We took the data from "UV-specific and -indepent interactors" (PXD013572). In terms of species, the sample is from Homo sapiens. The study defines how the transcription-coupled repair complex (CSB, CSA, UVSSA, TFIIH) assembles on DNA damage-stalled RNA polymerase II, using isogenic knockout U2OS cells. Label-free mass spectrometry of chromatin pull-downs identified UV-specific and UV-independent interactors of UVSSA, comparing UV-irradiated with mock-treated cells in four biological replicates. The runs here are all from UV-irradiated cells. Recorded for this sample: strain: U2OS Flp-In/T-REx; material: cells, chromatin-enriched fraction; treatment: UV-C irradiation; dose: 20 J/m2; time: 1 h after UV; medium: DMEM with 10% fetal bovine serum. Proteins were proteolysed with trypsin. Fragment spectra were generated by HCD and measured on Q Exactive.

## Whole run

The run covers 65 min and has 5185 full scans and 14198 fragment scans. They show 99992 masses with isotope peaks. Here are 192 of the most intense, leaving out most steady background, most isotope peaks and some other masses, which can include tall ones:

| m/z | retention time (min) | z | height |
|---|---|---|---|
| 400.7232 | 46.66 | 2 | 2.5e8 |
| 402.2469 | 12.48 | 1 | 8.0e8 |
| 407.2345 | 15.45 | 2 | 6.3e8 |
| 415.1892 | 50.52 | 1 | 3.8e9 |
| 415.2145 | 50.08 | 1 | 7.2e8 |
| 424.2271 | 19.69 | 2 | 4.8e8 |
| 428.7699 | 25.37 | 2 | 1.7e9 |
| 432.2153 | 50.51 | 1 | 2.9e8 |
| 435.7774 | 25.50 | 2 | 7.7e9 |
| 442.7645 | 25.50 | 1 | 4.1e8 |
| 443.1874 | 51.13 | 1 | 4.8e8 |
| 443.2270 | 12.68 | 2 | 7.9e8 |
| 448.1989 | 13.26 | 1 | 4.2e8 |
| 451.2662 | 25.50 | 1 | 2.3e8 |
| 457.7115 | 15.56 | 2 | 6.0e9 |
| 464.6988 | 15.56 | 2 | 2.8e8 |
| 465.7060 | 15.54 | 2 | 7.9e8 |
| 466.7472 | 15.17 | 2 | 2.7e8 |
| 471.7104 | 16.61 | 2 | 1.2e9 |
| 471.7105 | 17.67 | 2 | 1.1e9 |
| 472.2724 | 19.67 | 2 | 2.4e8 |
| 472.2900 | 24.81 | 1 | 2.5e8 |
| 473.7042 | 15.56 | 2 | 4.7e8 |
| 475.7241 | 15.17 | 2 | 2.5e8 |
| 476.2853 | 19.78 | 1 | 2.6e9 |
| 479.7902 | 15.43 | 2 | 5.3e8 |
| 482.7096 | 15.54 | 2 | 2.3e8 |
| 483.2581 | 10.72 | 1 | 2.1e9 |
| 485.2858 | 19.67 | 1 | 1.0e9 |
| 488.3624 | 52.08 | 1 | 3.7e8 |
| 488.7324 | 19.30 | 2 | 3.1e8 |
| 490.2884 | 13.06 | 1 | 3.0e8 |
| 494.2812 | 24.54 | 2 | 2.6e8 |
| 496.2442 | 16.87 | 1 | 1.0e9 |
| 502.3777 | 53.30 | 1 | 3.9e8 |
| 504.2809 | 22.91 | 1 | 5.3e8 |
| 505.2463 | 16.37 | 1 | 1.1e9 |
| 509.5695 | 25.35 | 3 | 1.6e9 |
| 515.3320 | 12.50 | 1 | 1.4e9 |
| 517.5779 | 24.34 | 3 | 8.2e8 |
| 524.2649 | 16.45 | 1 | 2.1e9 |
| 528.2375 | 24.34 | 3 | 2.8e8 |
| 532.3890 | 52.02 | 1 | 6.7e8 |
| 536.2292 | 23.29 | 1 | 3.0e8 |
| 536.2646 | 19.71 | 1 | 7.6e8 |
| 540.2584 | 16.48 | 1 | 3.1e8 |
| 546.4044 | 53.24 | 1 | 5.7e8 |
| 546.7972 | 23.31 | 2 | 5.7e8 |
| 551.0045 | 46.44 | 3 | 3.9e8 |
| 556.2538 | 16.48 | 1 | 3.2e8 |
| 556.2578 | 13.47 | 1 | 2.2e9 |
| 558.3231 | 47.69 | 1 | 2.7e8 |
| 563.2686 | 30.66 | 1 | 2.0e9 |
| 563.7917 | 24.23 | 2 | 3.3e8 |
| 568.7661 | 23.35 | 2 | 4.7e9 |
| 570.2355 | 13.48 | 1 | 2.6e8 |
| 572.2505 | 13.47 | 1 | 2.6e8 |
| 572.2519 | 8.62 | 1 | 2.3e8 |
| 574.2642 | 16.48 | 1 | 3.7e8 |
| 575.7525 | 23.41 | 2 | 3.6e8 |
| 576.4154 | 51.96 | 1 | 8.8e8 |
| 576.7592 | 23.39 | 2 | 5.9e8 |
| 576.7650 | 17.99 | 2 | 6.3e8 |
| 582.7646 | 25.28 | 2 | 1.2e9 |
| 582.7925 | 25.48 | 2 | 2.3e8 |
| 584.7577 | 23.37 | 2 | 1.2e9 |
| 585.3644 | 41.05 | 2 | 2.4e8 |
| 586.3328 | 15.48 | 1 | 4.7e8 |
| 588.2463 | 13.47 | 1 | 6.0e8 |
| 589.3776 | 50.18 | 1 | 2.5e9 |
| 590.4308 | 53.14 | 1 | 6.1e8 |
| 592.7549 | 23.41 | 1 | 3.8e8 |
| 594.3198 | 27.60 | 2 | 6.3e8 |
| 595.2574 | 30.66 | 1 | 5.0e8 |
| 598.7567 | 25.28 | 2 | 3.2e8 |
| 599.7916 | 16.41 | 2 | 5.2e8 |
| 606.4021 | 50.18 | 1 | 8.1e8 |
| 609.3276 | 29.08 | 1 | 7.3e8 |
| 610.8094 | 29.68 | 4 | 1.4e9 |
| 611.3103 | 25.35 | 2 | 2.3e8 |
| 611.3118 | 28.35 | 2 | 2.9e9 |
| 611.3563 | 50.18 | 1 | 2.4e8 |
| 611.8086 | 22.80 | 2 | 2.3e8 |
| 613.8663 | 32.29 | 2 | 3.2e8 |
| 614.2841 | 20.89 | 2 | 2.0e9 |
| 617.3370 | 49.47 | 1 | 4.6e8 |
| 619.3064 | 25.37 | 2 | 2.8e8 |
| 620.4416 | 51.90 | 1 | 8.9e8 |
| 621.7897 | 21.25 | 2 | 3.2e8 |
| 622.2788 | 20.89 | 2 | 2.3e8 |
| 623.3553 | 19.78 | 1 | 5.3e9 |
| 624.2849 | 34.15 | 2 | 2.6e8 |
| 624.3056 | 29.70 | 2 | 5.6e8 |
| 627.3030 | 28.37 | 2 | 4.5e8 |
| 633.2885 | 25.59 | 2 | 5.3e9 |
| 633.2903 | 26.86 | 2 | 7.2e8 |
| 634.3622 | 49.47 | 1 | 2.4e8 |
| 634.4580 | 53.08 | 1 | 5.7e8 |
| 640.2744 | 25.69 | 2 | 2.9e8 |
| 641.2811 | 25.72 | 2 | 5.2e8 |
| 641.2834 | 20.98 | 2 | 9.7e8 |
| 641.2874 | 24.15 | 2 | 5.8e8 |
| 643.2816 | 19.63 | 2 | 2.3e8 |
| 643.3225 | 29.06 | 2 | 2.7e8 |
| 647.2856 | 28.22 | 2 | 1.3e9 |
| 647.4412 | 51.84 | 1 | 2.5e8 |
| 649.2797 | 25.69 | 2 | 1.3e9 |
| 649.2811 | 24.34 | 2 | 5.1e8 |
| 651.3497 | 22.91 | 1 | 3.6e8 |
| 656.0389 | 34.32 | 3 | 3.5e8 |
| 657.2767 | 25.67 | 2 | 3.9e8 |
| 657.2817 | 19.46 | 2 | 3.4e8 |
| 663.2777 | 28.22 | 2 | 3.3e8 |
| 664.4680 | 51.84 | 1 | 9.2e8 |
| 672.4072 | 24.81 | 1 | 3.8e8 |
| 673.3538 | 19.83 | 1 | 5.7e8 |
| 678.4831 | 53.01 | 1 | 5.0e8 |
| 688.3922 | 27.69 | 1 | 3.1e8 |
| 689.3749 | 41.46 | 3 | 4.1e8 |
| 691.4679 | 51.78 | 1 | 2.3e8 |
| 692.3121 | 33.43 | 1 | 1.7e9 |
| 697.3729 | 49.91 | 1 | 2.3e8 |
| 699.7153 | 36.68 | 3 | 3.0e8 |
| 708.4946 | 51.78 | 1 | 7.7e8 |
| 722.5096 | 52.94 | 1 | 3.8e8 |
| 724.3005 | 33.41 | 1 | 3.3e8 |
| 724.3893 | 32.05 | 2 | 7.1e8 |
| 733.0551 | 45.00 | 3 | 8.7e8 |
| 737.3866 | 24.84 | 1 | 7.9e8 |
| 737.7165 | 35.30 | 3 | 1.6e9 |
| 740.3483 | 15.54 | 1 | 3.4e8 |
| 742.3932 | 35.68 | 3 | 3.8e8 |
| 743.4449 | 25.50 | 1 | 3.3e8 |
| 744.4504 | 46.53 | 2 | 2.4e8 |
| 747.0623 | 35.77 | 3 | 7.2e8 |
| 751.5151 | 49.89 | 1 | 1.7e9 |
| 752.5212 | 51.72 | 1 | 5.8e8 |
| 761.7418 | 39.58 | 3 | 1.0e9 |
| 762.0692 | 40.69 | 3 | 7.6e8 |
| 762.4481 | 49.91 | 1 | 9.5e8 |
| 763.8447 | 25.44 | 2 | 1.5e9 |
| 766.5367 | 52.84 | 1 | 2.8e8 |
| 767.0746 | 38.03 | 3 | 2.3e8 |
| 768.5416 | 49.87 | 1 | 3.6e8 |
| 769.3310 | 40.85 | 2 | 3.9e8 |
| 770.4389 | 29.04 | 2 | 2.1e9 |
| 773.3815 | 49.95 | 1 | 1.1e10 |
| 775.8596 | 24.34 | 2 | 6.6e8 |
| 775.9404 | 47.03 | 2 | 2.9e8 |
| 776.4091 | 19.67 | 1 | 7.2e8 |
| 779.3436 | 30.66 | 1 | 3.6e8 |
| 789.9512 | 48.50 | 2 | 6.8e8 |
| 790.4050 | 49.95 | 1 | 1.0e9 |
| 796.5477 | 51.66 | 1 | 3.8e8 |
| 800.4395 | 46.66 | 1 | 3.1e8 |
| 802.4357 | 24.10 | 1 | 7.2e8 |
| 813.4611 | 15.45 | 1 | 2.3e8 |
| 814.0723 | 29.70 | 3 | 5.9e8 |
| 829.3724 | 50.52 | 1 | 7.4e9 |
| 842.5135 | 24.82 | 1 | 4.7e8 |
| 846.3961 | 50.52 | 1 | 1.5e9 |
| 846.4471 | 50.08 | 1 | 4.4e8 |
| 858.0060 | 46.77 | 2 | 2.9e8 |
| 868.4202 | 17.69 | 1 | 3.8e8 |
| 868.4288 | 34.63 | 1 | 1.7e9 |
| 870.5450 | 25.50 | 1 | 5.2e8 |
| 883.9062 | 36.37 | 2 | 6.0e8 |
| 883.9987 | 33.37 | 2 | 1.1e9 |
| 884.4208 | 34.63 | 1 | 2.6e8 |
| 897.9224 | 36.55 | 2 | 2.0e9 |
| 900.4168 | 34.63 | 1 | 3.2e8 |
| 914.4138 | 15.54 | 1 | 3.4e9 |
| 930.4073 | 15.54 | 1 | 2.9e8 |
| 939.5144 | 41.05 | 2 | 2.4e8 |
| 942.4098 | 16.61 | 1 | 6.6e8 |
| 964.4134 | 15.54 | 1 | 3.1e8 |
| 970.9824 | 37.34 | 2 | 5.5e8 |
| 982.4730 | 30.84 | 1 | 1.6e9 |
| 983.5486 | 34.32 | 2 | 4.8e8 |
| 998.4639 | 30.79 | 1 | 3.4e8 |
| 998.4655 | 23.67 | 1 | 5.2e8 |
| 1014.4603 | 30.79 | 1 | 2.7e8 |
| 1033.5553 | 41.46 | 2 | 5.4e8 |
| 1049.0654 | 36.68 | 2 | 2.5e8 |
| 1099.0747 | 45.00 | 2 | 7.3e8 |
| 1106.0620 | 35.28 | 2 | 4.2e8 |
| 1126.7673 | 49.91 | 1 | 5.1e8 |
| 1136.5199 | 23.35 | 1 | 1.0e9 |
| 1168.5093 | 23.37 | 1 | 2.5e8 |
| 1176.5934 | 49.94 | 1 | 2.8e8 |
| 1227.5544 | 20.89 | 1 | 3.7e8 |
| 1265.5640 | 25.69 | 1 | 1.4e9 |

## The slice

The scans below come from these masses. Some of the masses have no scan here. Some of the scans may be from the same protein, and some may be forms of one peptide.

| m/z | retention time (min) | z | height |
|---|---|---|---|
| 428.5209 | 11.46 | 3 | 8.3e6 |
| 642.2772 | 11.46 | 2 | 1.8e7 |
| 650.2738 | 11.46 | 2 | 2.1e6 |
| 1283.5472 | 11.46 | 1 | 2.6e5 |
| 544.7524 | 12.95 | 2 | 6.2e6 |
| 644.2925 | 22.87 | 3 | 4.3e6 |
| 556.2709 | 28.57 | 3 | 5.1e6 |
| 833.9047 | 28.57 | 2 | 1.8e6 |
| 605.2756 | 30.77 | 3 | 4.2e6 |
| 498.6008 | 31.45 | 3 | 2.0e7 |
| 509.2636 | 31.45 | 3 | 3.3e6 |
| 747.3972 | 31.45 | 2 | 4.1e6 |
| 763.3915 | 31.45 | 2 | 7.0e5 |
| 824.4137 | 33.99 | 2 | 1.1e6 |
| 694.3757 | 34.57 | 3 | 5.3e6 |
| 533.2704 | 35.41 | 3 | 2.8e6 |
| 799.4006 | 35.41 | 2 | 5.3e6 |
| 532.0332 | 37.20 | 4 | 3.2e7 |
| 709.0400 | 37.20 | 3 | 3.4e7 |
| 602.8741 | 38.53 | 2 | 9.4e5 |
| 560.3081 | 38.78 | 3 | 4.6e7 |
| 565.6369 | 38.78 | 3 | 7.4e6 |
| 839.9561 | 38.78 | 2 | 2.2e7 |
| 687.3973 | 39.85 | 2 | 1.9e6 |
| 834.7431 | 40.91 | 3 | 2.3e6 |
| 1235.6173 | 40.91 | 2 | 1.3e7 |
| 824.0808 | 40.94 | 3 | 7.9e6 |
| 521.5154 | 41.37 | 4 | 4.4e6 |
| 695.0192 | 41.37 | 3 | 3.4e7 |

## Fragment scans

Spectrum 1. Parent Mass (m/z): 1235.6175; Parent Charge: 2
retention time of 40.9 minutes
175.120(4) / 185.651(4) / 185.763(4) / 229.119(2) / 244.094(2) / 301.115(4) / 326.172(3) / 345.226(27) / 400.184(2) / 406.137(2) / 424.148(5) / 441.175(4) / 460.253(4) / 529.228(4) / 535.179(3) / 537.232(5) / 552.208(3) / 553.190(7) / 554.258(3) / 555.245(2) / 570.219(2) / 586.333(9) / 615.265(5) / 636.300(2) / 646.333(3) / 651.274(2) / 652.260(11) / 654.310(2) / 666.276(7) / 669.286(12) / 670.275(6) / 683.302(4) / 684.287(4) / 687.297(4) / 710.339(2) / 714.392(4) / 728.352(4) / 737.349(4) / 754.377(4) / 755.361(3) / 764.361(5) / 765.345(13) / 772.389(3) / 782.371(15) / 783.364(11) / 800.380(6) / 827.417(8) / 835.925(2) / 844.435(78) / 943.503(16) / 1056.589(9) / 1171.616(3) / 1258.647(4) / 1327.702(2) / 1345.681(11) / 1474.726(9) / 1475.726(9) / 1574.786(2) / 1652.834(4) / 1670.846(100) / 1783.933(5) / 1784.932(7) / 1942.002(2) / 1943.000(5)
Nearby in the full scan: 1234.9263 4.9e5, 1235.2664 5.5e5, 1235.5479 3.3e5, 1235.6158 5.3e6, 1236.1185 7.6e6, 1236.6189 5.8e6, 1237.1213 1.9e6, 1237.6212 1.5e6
Peak labels: 175.120 = y1 +R, 345.226 = y3 +GI, 460.253 = y4 +D, 646.333 = y5 +W, 844.435 = y7 +PT, 943.503 = y8 +V, 1056.589 = y9 +I, 1171.616 = y10 +D, 1258.647 = y11 +S, 1345.681 = y12 +S, 1474.726 = y13 +E, 1670.846 = y15 +PV, 835.925 = y15++, 1783.933 = y16 +I, 1942.002 = y18 +GT, 229.119 = b2 +VE, 400.184 = b4 +NG, 529.228 = b5 +E, 687.297 = b7 +GT, 800.380 = b8 +I, 1652.834 = y15-H2O, 669.286 = b7-H2O, 670.275 = b7-NH3, 782.371 = b8-H2O, 772.389 = a8, 244.094 = int EN, 301.115 = int ENG, 326.172 = int PVE, 615.265 = int PVESSD, 1475.726 = y13 M+1, 1784.932 = y16 M+1, 1943.000 = y18 M+1
Best hit: VENGEGTIPVESSDIVPTWDGIR
Certainty: almost certain
Protein: Double-stranded RNA-specific adenosine deaminase (ADAR, P55265)

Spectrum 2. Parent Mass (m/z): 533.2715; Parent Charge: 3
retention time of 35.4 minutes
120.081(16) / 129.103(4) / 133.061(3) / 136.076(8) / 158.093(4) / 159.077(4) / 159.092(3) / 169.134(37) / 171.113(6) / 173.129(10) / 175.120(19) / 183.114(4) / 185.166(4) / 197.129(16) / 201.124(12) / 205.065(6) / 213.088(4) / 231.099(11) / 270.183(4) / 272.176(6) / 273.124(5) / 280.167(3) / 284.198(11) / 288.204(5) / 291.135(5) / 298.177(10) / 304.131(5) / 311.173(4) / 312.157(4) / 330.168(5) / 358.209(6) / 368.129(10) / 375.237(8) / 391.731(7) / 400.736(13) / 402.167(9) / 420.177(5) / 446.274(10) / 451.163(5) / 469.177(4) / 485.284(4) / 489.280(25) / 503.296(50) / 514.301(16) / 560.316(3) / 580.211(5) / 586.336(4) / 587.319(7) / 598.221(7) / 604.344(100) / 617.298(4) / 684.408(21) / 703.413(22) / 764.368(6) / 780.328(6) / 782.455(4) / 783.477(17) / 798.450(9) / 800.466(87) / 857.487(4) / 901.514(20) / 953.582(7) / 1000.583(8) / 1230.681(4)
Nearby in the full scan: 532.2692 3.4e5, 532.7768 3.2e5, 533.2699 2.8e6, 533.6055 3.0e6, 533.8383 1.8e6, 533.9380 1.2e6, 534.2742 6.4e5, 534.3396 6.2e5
Peak labels: 175.120 = y1 +R, 288.204 = y2 +L, 375.237 = y3 +S, 446.274 = y4 +A, 503.296 = y5 +G, 604.344 = y6 +T, 703.413 = y7 +V, 800.466 = y8 +P, 400.736 = y8++, 901.514 = y9 +T, 1000.583 = y10 +V, 1230.681 = y12 +TE, 368.129 = b3 +M(diox)GF, 469.177 = b4 +T, 598.221 = b5 +E, 158.093 = y1-NH3, 358.209 = y3-NH3, 485.284 = y5-H2O, 586.336 = y6-H2O, 587.319 = y6-NH3, 782.455 = y8-H2O, 391.731 = y8-H2O++, 451.163 = b4-H2O, 580.211 = b5-H2O, 780.328 = b7-H2O, 159.077 = int TG, 169.134 = int PV-CO, 173.129 = int VT-CO, 183.114 = int VT-H2O, 197.129 = int PV, 201.124 = int VT, 213.088 = int TE-H2O, 231.099 = int TE, 280.167 = int VTP-H2O, 298.177 = int VTP, 312.157 = int TEV-H2O, 330.168 = int TEV, 120.081 = imm F
Best hit: M(diox)GFTEVTPVTGASLR
Certainty: highly likely
Protein: Double-stranded RNA-specific adenosine deaminase (ADAR, P55265)

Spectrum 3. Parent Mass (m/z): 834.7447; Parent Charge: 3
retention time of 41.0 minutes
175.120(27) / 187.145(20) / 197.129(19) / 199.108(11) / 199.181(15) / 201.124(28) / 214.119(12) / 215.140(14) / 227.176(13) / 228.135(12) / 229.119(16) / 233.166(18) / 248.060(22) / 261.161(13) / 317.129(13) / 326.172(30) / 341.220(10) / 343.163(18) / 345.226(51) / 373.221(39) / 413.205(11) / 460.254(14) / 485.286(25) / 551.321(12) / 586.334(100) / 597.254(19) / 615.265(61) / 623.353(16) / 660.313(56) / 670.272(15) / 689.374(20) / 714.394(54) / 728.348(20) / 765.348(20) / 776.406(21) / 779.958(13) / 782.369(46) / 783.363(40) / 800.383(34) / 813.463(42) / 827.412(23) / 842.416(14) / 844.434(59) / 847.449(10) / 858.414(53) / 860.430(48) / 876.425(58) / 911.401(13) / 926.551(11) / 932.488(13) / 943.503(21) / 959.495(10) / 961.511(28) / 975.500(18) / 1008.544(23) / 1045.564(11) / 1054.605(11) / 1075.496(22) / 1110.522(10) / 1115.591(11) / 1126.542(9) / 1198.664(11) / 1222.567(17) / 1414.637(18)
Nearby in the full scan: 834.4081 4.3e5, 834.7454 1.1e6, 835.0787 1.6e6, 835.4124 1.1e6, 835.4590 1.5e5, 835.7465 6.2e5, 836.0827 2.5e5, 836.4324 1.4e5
Peak labels: 175.120 = y1 +R, 345.226 = y3 +GI, 460.254 = y4 +D, 876.425 = y7 +PTW(diox), 975.500 = y8 +V, 229.119 = b2 +VE, 343.163 = b3 +N, 800.383 = b8, 1414.637 = b14, 660.313 = y5-H2O, 858.414 = y7-H2O, 670.272 = b7-NH3, 782.369 = b8-H2O, 783.363 = b8-NH3, 201.124 = a2, 326.172 = int PVE, 413.205 = int PVES, 615.265 = int PVESSD
Best hit: VENGEGTIPVESSDIVPTW(diox)DGIR
Certainty: less likely
Protein: Double-stranded RNA-specific adenosine deaminase (ADAR, P55265), if the peptide is right

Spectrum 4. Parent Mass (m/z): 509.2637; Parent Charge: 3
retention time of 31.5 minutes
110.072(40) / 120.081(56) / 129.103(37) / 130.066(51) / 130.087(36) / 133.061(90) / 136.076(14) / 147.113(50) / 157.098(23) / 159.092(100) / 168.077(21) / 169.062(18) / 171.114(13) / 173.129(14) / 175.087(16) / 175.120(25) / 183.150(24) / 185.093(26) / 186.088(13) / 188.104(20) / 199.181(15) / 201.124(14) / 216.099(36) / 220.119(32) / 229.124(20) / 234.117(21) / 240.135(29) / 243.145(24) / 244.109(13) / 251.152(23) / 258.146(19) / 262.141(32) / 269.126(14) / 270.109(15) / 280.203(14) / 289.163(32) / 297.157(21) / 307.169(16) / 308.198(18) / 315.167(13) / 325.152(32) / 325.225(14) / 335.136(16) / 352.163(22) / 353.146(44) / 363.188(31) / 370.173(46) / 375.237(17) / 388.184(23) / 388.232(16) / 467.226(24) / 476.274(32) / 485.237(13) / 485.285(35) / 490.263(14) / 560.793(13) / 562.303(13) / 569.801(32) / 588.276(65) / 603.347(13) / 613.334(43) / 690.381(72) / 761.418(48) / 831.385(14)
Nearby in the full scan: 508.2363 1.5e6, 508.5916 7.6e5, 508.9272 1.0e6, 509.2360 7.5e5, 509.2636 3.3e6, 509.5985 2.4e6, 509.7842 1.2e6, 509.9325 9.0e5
Peak labels: 147.113 = y1 +K, 262.141 = y2 +D, 363.188 = y3 +T, 476.274 = y4 +L, 613.334 = y5 +H, 307.169 = y5++, 569.801 = y9++, 186.088 = b2 +QG, 388.184 = b4 +TT, 485.237 = b5 +P, 129.103 = y1-H2O, 130.087 = y1-NH3, 560.793 = y9-H2O++, 168.077 = b2-H2O, 169.062 = b2-NH3, 269.126 = b3-H2O, 270.109 = b3-NH3, 370.173 = b4-H2O, 467.226 = b5-H2O, 308.198 = int PPI, 110.072 = imm H, 159.092 = imm W
Best hit: QGTTPPIW(diox)HLTDK
Certainty: highly likely
Protein: Double-stranded RNA-specific adenosine deaminase (ADAR, P55265)

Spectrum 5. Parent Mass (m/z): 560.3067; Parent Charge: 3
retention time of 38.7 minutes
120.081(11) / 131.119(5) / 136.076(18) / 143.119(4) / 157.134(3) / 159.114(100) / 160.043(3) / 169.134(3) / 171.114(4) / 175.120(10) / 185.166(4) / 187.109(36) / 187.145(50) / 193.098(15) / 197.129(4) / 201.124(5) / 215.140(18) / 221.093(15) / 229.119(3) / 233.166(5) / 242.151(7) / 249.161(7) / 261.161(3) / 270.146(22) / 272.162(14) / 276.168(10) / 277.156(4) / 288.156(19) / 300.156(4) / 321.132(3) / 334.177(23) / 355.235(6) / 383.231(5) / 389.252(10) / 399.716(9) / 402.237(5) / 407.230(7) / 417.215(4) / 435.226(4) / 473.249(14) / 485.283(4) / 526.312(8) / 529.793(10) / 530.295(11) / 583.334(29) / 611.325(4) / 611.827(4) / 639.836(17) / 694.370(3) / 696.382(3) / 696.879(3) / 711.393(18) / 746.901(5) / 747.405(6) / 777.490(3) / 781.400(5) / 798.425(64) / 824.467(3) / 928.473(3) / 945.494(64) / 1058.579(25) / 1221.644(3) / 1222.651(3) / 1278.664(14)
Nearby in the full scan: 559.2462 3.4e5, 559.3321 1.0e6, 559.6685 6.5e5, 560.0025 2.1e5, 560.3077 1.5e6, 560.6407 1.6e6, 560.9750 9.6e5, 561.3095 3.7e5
Peak labels: 175.120 = y1 +R, 276.168 = y2 +T, 389.252 = y3 +L, 526.312 = y4 +H, 583.334 = y5 +G, 711.393 = y6 +Q, 798.425 = y7 +S, 399.716 = y7++, 945.494 = y8 +F, 473.249 = y8++, 1058.579 = y9 +L, 529.793 = y9++, 1221.644 = y10 +Y, 611.325 = y10++, 1278.664 = y11 +G, 639.836 = y11++, 696.382 = y12++ +L, 746.901 = y13++ +T, 187.109 = b2 +SV, 288.156 = b3 +T, 694.370 = y6-NH3, 781.400 = y7-NH3, 928.473 = y8-NH3, 270.146 = b3-H2O, 383.231 = b4-H2O, 159.114 = a2, 143.119 = int LG-CO, 171.114 = int LG, 187.145 = int TL-CO, 193.098 = int GY-CO, 197.129 = int TL-H2O, 201.124 = int VT, 215.140 = int TL, 221.093 = int GY, 233.166 = int LF-CO, 249.161 = int YL-CO, 261.161 = int LF, 272.162 = int TLG, 277.156 = int YL, 334.177 = int LGY, 435.226 = int TLGY, 120.081 = imm F, 136.076 = imm Y, 530.295 = y9++ M+1, 611.827 = y10++ M+1, 696.879 = y12++ M+1, 747.405 = y13++ M+1, 1222.651 = y10 M+1
Best hit: SVTLGYLFSQGHLTR
Certainty: almost certain
Protein: Double-stranded RNA-specific adenosine deaminase (ADAR, P55265)

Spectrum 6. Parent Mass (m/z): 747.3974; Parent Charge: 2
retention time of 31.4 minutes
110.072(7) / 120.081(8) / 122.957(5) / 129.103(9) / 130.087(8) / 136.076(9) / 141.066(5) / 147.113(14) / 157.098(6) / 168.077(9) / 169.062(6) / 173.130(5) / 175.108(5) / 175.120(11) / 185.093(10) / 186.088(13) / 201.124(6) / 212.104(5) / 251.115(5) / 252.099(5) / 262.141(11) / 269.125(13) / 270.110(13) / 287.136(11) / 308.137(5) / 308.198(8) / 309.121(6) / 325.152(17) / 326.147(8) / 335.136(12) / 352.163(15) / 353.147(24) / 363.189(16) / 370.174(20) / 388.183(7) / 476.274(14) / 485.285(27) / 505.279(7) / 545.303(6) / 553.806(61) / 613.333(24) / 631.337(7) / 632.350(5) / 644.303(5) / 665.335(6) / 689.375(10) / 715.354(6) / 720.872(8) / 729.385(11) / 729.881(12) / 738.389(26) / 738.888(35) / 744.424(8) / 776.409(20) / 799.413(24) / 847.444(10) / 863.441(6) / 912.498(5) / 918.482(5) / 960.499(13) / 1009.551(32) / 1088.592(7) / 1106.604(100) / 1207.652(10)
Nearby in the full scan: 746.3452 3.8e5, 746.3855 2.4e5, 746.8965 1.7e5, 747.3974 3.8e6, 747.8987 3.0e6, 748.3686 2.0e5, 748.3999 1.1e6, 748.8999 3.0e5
Compared with scan 4, this peptide measures about 31.99 Da lighter. The peaks in common include scan 4's b2, b4, y1, y2, y3, y4 and y5. Moved by the same mass, divided by the ion's charge: scan 4's y9++ to 553.806.
Peak labels: 147.113 = y1 +K, 262.141 = y2 +D, 363.189 = y3 +T, 476.274 = y4 +L, 613.333 = y5 +H, 799.413 = y6 +W, 912.498 = y7 +I, 1009.551 = y8 +P, 505.279 = y8++, 1106.604 = y9 +P, 553.806 = y9++, 1207.652 = y10 +T, 186.088 = b2 +QG, 287.136 = b3 +T, 388.183 = b4 +T, 129.103 = y1-H2O, 130.087 = y1-NH3, 1088.592 = y9-H2O, 168.077 = b2-H2O, 169.062 = b2-NH3, 269.125 = b3-H2O, 270.110 = b3-NH3, 370.174 = b4-H2O, 863.441 = b8-H2O, 665.335 = b12-H2O++, 738.389 = p-H2O++, 308.198 = int PPI, 631.337 = int PPIWH, 744.424 = int PPIWHL, 110.072 = imm H, 738.888 = p-H2O++ M+1
Best hit: QGTTPPIWHLTDK
Certainty: almost certain
Protein: Double-stranded RNA-specific adenosine deaminase (ADAR, P55265)

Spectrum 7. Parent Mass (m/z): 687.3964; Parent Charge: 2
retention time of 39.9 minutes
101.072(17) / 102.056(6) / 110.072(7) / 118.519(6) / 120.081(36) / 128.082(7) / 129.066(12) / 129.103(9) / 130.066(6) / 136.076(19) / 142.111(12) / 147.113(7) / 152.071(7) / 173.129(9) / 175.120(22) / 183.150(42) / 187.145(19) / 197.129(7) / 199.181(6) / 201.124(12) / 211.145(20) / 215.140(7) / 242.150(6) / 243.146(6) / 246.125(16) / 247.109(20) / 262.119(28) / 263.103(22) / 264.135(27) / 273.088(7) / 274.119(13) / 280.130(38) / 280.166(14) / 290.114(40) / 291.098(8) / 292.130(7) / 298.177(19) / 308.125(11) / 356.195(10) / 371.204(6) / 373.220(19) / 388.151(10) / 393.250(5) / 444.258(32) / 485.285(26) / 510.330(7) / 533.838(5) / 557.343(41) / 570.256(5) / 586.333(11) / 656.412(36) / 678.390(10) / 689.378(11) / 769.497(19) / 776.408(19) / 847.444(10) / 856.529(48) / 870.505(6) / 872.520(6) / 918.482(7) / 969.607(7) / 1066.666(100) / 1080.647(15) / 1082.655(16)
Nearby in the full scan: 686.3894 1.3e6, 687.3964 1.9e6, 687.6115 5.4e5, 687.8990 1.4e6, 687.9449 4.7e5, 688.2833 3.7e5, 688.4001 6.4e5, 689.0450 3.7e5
Peak labels: no ion series assigned
Best hit: no confident match

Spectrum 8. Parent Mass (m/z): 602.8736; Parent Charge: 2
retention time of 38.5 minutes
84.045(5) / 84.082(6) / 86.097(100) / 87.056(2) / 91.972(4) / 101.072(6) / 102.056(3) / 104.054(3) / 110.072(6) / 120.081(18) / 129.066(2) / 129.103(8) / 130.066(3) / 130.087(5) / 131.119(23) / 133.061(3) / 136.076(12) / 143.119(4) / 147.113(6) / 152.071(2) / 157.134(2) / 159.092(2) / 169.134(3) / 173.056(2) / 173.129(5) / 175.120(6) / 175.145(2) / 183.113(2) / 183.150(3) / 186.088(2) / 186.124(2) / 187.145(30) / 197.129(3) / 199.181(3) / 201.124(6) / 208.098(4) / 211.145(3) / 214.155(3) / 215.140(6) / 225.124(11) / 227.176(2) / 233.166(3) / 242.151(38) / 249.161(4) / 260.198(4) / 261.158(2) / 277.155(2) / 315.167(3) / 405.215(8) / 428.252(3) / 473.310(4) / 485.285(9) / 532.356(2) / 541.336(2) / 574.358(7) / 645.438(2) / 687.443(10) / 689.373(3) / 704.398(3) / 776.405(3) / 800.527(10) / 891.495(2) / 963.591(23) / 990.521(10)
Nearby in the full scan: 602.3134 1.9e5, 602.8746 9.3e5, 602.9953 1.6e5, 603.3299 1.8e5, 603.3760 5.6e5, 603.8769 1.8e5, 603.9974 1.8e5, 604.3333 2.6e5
Peak labels: 147.113 = y1 +K, 260.198 = y2 +L, 473.310 = y4 +NV, 574.358 = y5 +T, 687.443 = y6 +I, 800.527 = y7 +I, 963.591 = y8 +Y, 242.151 = b2 +LQ, 405.215 = b3 +Y, 129.103 = y1-H2O, 130.087 = y1-NH3, 225.124 = b2-NH3, 214.155 = a2, 187.145 = int IT-CO, 197.129 = int IT-H2O, 199.181 = int II-CO, 215.140 = int IT, 227.176 = int II, 249.161 = int YI-CO, 277.155 = int YI, 315.167 = int TNV, 428.252 = int ITNV, 84.045 = imm Q-NH3, 84.082 = imm K-NH3, 86.097 = imm L/I, 87.056 = imm N, 101.072 = imm Q, 136.076 = imm Y
Best hit: LQYIITNVLK
Certainty: almost certain
Protein: Ubiquitin-conjugating enzyme E2 variant 3 (UEVLD, Q8IX04)

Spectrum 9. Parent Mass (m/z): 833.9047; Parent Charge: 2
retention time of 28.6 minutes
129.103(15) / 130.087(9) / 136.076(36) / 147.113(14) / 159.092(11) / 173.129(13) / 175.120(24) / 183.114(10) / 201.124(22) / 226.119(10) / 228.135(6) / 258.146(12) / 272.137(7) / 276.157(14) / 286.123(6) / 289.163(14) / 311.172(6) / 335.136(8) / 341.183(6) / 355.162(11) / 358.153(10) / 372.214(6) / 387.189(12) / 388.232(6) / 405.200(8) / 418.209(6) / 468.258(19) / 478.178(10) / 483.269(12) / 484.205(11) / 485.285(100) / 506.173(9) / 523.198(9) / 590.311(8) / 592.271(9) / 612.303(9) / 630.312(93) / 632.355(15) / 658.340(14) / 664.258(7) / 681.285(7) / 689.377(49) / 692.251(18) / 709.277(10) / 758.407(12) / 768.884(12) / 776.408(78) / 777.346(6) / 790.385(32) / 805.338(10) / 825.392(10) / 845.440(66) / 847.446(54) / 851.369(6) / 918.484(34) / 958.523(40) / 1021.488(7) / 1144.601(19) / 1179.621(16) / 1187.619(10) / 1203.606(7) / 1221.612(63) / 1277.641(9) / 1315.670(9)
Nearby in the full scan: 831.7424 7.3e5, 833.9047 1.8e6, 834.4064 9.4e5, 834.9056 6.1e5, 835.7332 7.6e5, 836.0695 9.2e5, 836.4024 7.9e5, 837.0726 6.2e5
Peak labels: 147.113 = y1 +K, 276.157 = y2 +E, 405.200 = y3 +E, 630.312 = y5 +PQ, 758.407 = y6 +K, 845.440 = y7 +S, 958.523 = y8 +I, 1144.601 = y9 +W, 1315.670 = y11 +GN, 658.340 = y11++, 523.198 = b5, 709.277 = b6 +W, 129.103 = y1-H2O, 130.087 = y1-NH3, 258.146 = y2-H2O, 387.189 = y3-H2O, 612.303 = y5-H2O, 506.173 = b5-NH3, 692.251 = b6-NH3, 805.338 = b7-NH3, 681.285 = a6, 825.392 = p-NH3++, 335.136 = int YGN, 355.162 = int PQE, 358.153 = int GNW, 484.205 = int PQEE, 136.076 = imm Y, 159.092 = imm W
Best hit: MGYGNWISKPQEEK
Certainty: almost certain
Protein: Double-stranded RNA-specific adenosine deaminase (ADAR, P55265)

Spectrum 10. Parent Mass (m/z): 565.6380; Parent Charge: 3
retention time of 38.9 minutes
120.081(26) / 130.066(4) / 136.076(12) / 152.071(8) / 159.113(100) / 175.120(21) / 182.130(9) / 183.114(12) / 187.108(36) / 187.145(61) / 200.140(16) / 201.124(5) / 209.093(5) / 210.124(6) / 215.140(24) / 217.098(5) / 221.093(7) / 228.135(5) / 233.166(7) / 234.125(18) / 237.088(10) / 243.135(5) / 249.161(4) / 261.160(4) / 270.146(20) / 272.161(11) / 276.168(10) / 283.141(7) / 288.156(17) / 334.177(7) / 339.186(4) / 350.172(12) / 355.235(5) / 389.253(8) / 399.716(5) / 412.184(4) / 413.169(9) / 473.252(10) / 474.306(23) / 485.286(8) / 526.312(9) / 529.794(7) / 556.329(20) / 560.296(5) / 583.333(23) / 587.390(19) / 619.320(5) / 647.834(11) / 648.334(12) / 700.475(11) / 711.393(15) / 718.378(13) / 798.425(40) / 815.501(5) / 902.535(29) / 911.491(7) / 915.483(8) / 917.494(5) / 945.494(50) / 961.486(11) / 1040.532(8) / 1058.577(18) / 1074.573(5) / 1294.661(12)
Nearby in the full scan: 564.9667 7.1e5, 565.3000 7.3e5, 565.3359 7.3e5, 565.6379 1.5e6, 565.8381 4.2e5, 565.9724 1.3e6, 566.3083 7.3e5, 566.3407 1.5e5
Peak labels: no ion series assigned
Best hit: unassigned

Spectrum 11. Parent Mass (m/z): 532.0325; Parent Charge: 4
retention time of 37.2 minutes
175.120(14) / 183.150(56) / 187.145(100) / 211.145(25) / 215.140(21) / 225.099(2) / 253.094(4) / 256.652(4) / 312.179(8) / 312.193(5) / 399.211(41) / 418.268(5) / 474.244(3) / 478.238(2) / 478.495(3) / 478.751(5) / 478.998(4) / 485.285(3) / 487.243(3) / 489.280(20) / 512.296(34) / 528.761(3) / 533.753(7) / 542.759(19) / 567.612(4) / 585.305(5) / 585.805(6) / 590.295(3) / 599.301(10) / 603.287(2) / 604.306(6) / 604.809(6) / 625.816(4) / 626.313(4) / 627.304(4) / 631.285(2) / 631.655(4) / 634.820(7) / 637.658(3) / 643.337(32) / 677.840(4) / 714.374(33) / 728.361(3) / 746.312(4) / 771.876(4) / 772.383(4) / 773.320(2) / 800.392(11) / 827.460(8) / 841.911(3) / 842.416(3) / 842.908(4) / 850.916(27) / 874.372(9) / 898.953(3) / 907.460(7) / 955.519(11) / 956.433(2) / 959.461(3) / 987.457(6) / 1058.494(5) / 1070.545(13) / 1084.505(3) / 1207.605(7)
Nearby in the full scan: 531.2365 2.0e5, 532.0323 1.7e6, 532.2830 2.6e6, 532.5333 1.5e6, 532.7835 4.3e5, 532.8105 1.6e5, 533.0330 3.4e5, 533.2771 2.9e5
Peak labels: 175.120 = y1 +R, 312.179 = y2 +H, 399.211 = y3 +S, 512.296 = y4 +L, 256.652 = y4++, 643.337 = y5 +M, 714.374 = y6 +A, 827.460 = y7 +I, 955.519 = y8 +Q, 1070.545 = y9 +D, 1207.605 = y10 +H, 604.306 = y10++, 677.840 = y11++ +F, 728.361 = y12++ +T, 771.876 = y13++ +S, 800.392 = y14++ +G, 850.916 = y15++ +T, 567.612 = y15+++, 637.658 = y17+++ +PL, 478.495 = y17++++, 215.140 = b2 +TL, 312.193 = b3 +P, 907.460 = b17++, 626.313 = y5-NH3, 841.911 = y15-H2O++, 898.953 = b17-NH3++, 187.145 = a2, 183.150 = int LP-CO, 211.145 = int LP, 225.099 = int SH, 253.094 = int HD, 478.751 = y17++++ M+1, 478.998 = y17++++ M+2, 604.809 = y10++ M+1, 772.383 = y13++ M+1, 842.416 = y15-H2O++ M+1
Best hit: TLPLTGSTFHDQIAMLSHR
Certainty: almost certain
Protein: Double-stranded RNA-specific adenosine deaminase (ADAR, P55265)

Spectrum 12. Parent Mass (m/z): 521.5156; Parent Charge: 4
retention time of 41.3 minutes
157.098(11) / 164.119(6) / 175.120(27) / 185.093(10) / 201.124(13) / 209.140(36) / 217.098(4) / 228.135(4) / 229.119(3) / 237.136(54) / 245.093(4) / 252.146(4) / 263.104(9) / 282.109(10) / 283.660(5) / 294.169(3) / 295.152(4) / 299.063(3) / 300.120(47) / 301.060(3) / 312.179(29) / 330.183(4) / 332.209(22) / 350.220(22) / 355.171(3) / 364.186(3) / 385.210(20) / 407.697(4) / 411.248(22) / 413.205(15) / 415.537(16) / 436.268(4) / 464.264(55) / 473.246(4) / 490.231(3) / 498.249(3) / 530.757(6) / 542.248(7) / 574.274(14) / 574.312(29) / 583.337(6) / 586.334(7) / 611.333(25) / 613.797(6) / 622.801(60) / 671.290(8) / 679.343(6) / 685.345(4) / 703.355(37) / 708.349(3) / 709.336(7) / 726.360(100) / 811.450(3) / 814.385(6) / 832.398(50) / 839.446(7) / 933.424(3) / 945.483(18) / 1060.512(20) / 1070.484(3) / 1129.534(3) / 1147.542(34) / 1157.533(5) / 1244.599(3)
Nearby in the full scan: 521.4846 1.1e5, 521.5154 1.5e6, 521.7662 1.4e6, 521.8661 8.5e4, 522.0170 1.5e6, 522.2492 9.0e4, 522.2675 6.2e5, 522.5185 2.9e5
Peak labels: 175.120 = y1 +R, 312.179 = y2 +H, 411.248 = y3 +V, 574.312 = y4 +Y, 703.355 = y5 +E, 832.398 = y6 +E, 945.483 = y7 +I, 473.246 = y7++, 1060.512 = y8 +D, 530.757 = y8++, 1147.542 = y9 +S, 574.274 = y9++, 1244.599 = y10 +P, 622.801 = y10++, 415.537 = y10+++, 679.343 = y11++ +L, 237.136 = b2 +HV, 350.220 = b3 +I, 464.264 = b4 +N, 611.333 = b5 +F, 726.360 = b6 +D, 839.446 = b7 +L, 294.169 = y2-H2O, 295.152 = y2-NH3, 685.345 = y5-H2O, 814.385 = y6-H2O, 407.697 = y6-H2O++, 1129.534 = y9-H2O, 613.797 = y10-H2O++, 332.209 = b3-H2O, 708.349 = b6-H2O, 709.336 = b6-NH3, 355.171 = b6-NH3++, 209.140 = a2, 436.268 = a4, 583.337 = a5, 811.450 = a7, 157.098 = int PS-CO, 185.093 = int PS, 201.124 = int DL-CO, 228.135 = int IN, 229.119 = int DL, 263.104 = int FD, 282.109 = int PSD-H2O, 300.120 = int PSD, 413.205 = int DLPS, 490.231 = int INFD, 542.248 = int PSDIE, 671.290 = int PSDIEE
Best hit: HVINFDLPSDIEEYVHR
Certainty: almost certain
Protein: ATP-dependent RNA helicase DDX3X (DDX3X, O00571) (or a close relative)

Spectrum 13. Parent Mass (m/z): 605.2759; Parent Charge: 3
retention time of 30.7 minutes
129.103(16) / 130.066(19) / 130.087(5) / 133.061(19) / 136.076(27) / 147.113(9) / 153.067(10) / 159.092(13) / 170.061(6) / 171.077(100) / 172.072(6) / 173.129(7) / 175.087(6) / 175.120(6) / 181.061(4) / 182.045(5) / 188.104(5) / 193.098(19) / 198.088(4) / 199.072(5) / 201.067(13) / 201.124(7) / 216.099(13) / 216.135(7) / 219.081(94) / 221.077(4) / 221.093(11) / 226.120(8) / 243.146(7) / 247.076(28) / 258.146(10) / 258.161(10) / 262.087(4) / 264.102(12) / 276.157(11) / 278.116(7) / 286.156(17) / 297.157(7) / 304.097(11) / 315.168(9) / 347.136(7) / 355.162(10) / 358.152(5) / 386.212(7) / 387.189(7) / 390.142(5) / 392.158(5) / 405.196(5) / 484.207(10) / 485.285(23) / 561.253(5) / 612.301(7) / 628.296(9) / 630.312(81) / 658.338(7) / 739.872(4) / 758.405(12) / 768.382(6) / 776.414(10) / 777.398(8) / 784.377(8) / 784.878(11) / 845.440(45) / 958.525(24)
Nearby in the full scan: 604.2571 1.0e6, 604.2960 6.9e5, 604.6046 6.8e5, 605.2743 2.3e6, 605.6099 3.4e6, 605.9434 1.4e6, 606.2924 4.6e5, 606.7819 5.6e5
Peak labels: 147.113 = y1 +K, 276.157 = y2 +E, 405.196 = y3 +E, 630.312 = y5 +PQ, 758.405 = y6 +K, 845.440 = y7 +S, 958.525 = y8 +I, 784.377 = y13++, 247.076 = b2 +DM, 304.097 = b3 +G, 129.103 = y1-H2O, 130.087 = y1-NH3, 258.146 = y2-H2O, 387.189 = y3-H2O, 612.301 = y5-H2O, 219.081 = a2, 172.072 = int GN, 173.129 = int IS-CO, 193.098 = int GY-CO, 201.124 = int IS, 216.135 = int SK, 221.093 = int GY, 226.120 = int PQ, 278.116 = int GYG, 355.162 = int PQE, 390.142 = int GNW(diox), 392.158 = int GYGN, 484.207 = int PQEE, 136.076 = imm Y, 159.092 = imm W, 784.878 = y13++ M+1
Best hit: DMGYGNW(diox)ISKPQEEK
Certainty: about even
Other contenders: DM(diox)GYGNWISKPQEEK - less likely
Too few site-determining ions to place the modification firmly.
Protein: Double-stranded RNA-specific adenosine deaminase (ADAR, P55265), if the peptide is right

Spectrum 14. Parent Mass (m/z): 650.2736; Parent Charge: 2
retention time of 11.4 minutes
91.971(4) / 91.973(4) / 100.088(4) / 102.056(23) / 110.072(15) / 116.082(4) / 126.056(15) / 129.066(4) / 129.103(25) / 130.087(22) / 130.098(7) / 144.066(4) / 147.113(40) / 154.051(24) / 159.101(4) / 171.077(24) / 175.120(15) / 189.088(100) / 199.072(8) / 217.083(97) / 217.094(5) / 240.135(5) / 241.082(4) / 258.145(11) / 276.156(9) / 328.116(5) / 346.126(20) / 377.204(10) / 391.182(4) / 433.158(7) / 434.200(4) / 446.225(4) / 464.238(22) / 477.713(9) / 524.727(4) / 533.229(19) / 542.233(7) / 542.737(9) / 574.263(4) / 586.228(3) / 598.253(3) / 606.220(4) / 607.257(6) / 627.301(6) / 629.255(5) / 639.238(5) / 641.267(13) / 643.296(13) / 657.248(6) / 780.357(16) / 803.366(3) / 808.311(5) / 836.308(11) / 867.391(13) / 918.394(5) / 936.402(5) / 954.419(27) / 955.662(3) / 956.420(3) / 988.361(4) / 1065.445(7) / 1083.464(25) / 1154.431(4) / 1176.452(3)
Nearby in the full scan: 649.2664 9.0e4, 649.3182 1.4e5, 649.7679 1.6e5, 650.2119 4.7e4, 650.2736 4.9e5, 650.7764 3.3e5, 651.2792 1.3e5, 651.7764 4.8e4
Peak labels: no ion series assigned
Best hit: unknown

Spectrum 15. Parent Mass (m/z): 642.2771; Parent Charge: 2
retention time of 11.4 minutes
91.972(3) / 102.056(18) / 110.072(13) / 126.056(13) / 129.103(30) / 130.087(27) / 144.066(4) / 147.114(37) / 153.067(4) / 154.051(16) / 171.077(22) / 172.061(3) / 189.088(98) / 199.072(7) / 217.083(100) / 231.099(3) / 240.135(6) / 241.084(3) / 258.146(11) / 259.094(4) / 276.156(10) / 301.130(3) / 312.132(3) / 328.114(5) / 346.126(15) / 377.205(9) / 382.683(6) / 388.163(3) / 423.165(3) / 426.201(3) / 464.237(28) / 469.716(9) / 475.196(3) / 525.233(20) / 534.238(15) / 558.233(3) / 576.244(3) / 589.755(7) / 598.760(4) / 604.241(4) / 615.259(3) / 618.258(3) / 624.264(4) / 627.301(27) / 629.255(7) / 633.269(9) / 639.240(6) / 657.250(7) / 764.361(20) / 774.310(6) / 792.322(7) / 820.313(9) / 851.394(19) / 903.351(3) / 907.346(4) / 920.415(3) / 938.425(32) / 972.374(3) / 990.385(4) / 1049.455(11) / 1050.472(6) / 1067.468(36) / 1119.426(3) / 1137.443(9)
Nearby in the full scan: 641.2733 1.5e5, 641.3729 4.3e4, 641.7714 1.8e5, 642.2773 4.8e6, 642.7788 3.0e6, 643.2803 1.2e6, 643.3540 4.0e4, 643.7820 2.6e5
Peak labels: 147.114 = y1 +K, 276.156 = y2 +E, 377.205 = y3 +T, 464.237 = y4 +S, 627.301 = y5 +Y, 764.361 = y6 +H, 382.683 = y6++, 851.394 = y7 +S, 426.201 = y7++, 938.425 = y8 +S, 469.716 = y8++, 1067.468 = y9 +E, 534.238 = y9++, 598.760 = y10++ +E, 217.083 = b2 +SE, 346.126 = b3 +E, 657.250 = b6 +SSH, 820.313 = b7 +Y, 907.346 = b8 +S, 1137.443 = b10 +TE, 129.103 = y1-H2O, 130.087 = y1-NH3, 258.146 = y2-H2O, 920.415 = y8-H2O, 1049.455 = y9-H2O, 525.233 = y9-H2O++, 589.755 = y10-H2O++, 199.072 = b2-H2O, 328.114 = b3-H2O, 639.240 = b6-H2O, 990.385 = b9-H2O, 1119.426 = b10-H2O, 189.088 = a2, 629.255 = a6, 792.322 = a7, 633.269 = p-H2O++, 231.099 = int TE, 241.084 = int EE-H2O, 259.094 = int EE, 301.130 = int HY, 312.132 = int SSH, 388.163 = int SHY, 475.196 = int SSHY, 102.056 = imm E, 110.072 = imm H
Best hit: SEESSHYSTEK
Certainty: almost certain
Protein: Double-stranded RNA-specific adenosine deaminase (ADAR, P55265)

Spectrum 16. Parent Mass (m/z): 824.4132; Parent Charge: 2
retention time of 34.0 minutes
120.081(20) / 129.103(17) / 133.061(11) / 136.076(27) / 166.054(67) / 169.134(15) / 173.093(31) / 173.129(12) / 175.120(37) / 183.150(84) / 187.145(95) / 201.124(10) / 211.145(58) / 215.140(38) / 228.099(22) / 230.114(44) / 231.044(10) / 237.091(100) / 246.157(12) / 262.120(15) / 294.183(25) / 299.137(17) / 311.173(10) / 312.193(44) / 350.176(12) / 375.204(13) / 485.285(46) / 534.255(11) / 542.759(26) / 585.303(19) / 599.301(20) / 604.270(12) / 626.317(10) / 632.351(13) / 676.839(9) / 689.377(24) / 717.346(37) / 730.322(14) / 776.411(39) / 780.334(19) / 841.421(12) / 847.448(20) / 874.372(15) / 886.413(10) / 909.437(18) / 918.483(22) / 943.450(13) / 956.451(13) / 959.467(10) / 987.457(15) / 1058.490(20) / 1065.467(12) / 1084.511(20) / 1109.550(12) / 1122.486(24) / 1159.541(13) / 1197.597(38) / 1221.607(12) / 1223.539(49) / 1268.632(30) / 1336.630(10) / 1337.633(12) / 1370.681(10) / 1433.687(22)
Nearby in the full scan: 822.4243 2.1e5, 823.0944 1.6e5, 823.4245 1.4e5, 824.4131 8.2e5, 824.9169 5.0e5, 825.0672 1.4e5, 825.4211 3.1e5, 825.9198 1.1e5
Compared with scan 11, this peptide measures about 477.29 Da lighter. Recurring here: that scan's b2 and b3. Moved by the same mass: that scan's y5 to 166.054 (y1 here), y6 to 237.091 (y2 here), y7 to 350.176 (y3 here), y10 to 730.322 (y6 here).
Peak labels: 166.054 = y1 +M(ox), 237.091 = y2 +A, 350.176 = y3 +I, 730.322 = y6 +HDQ, 1065.467 = y9 +STF, 1122.486 = y10 +G, 1223.539 = y11 +T, 1336.630 = y12 +L, 1433.687 = y13 +P, 717.346 = y13++, 215.140 = b2 +TL, 312.193 = b3 +P, 173.093 = y2-CH4SO, 1058.490 = y10-CH4SO, 1159.541 = y11-CH4SO, 294.183 = b3-H2O, 187.145 = a2, 120.081 = imm F, 1337.633 = y12 M+1
Best hit: TLPLTGSTFHDQIAM(ox)
Certainty: almost certain
Protein: Double-stranded RNA-specific adenosine deaminase (ADAR, P55265)

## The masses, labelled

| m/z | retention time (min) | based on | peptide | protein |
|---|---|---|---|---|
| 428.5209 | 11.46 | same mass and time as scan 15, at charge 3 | SEESSHYSTEK | ADAR |
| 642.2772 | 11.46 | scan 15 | SEESSHYSTEK | ADAR |
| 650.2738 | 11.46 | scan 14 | unassigned | - |
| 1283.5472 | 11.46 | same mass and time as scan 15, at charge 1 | SEESSHYSTEK | ADAR |
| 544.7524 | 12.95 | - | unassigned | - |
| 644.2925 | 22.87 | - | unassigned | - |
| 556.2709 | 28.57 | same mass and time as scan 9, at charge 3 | MGYGNWISKPQEEK | ADAR |
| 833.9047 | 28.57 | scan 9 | MGYGNWISKPQEEK | ADAR |
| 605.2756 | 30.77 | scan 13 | DMGYGNW(diox)ISKPQEEK (only a guess) | ADAR, if the peptide is right |
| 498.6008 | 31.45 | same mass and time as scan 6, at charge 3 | QGTTPPIWHLTDK | ADAR |
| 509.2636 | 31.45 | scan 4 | QGTTPPIW(diox)HLTDK | ADAR |
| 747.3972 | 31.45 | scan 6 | QGTTPPIWHLTDK | ADAR |
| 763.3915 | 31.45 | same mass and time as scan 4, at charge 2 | QGTTPPIW(diox)HLTDK | ADAR |
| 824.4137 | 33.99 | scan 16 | TLPLTGSTFHDQIAM(ox) | ADAR |
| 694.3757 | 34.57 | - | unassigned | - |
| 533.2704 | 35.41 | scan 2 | M(diox)GFTEVTPVTGASLR | ADAR |
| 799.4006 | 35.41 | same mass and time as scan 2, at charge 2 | M(diox)GFTEVTPVTGASLR | ADAR |
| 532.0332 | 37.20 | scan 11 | TLPLTGSTFHDQIAMLSHR | ADAR |
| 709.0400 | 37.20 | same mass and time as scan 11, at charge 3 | TLPLTGSTFHDQIAMLSHR | ADAR |
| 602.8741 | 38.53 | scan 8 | LQYIITNVLK | UEVLD |
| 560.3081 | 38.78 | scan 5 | SVTLGYLFSQGHLTR | ADAR |
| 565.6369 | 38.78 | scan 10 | unassigned | - |
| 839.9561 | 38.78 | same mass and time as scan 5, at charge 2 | SVTLGYLFSQGHLTR | ADAR |
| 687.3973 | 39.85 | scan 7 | unassigned | - |
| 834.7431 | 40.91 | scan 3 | VENGEGTIPVESSDIVPTW(diox)DGIR (only a guess) | ADAR, if the peptide is right |
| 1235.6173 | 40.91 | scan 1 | VENGEGTIPVESSDIVPTWDGIR | ADAR |
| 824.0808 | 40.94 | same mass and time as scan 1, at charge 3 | VENGEGTIPVESSDIVPTWDGIR | ADAR |
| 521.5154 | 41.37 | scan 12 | HVINFDLPSDIEEYVHR | DDX3X (or a close relative) |
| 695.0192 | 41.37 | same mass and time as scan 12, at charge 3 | HVINFDLPSDIEEYVHR | DDX3X (or a close relative) |

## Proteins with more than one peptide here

- Scans 1, 2, 4, 5, 6, 9, 11, 15 and 16: 8 peptides of Double-stranded RNA-specific adenosine deaminase (ADAR, P55265). These scans cover residues 346-358, 581-591, 802-816, 832-850, 1004-1026, 1064-1078 and 1206-1219 of its 1226 residues. Scans 3 and 13 may belong here too.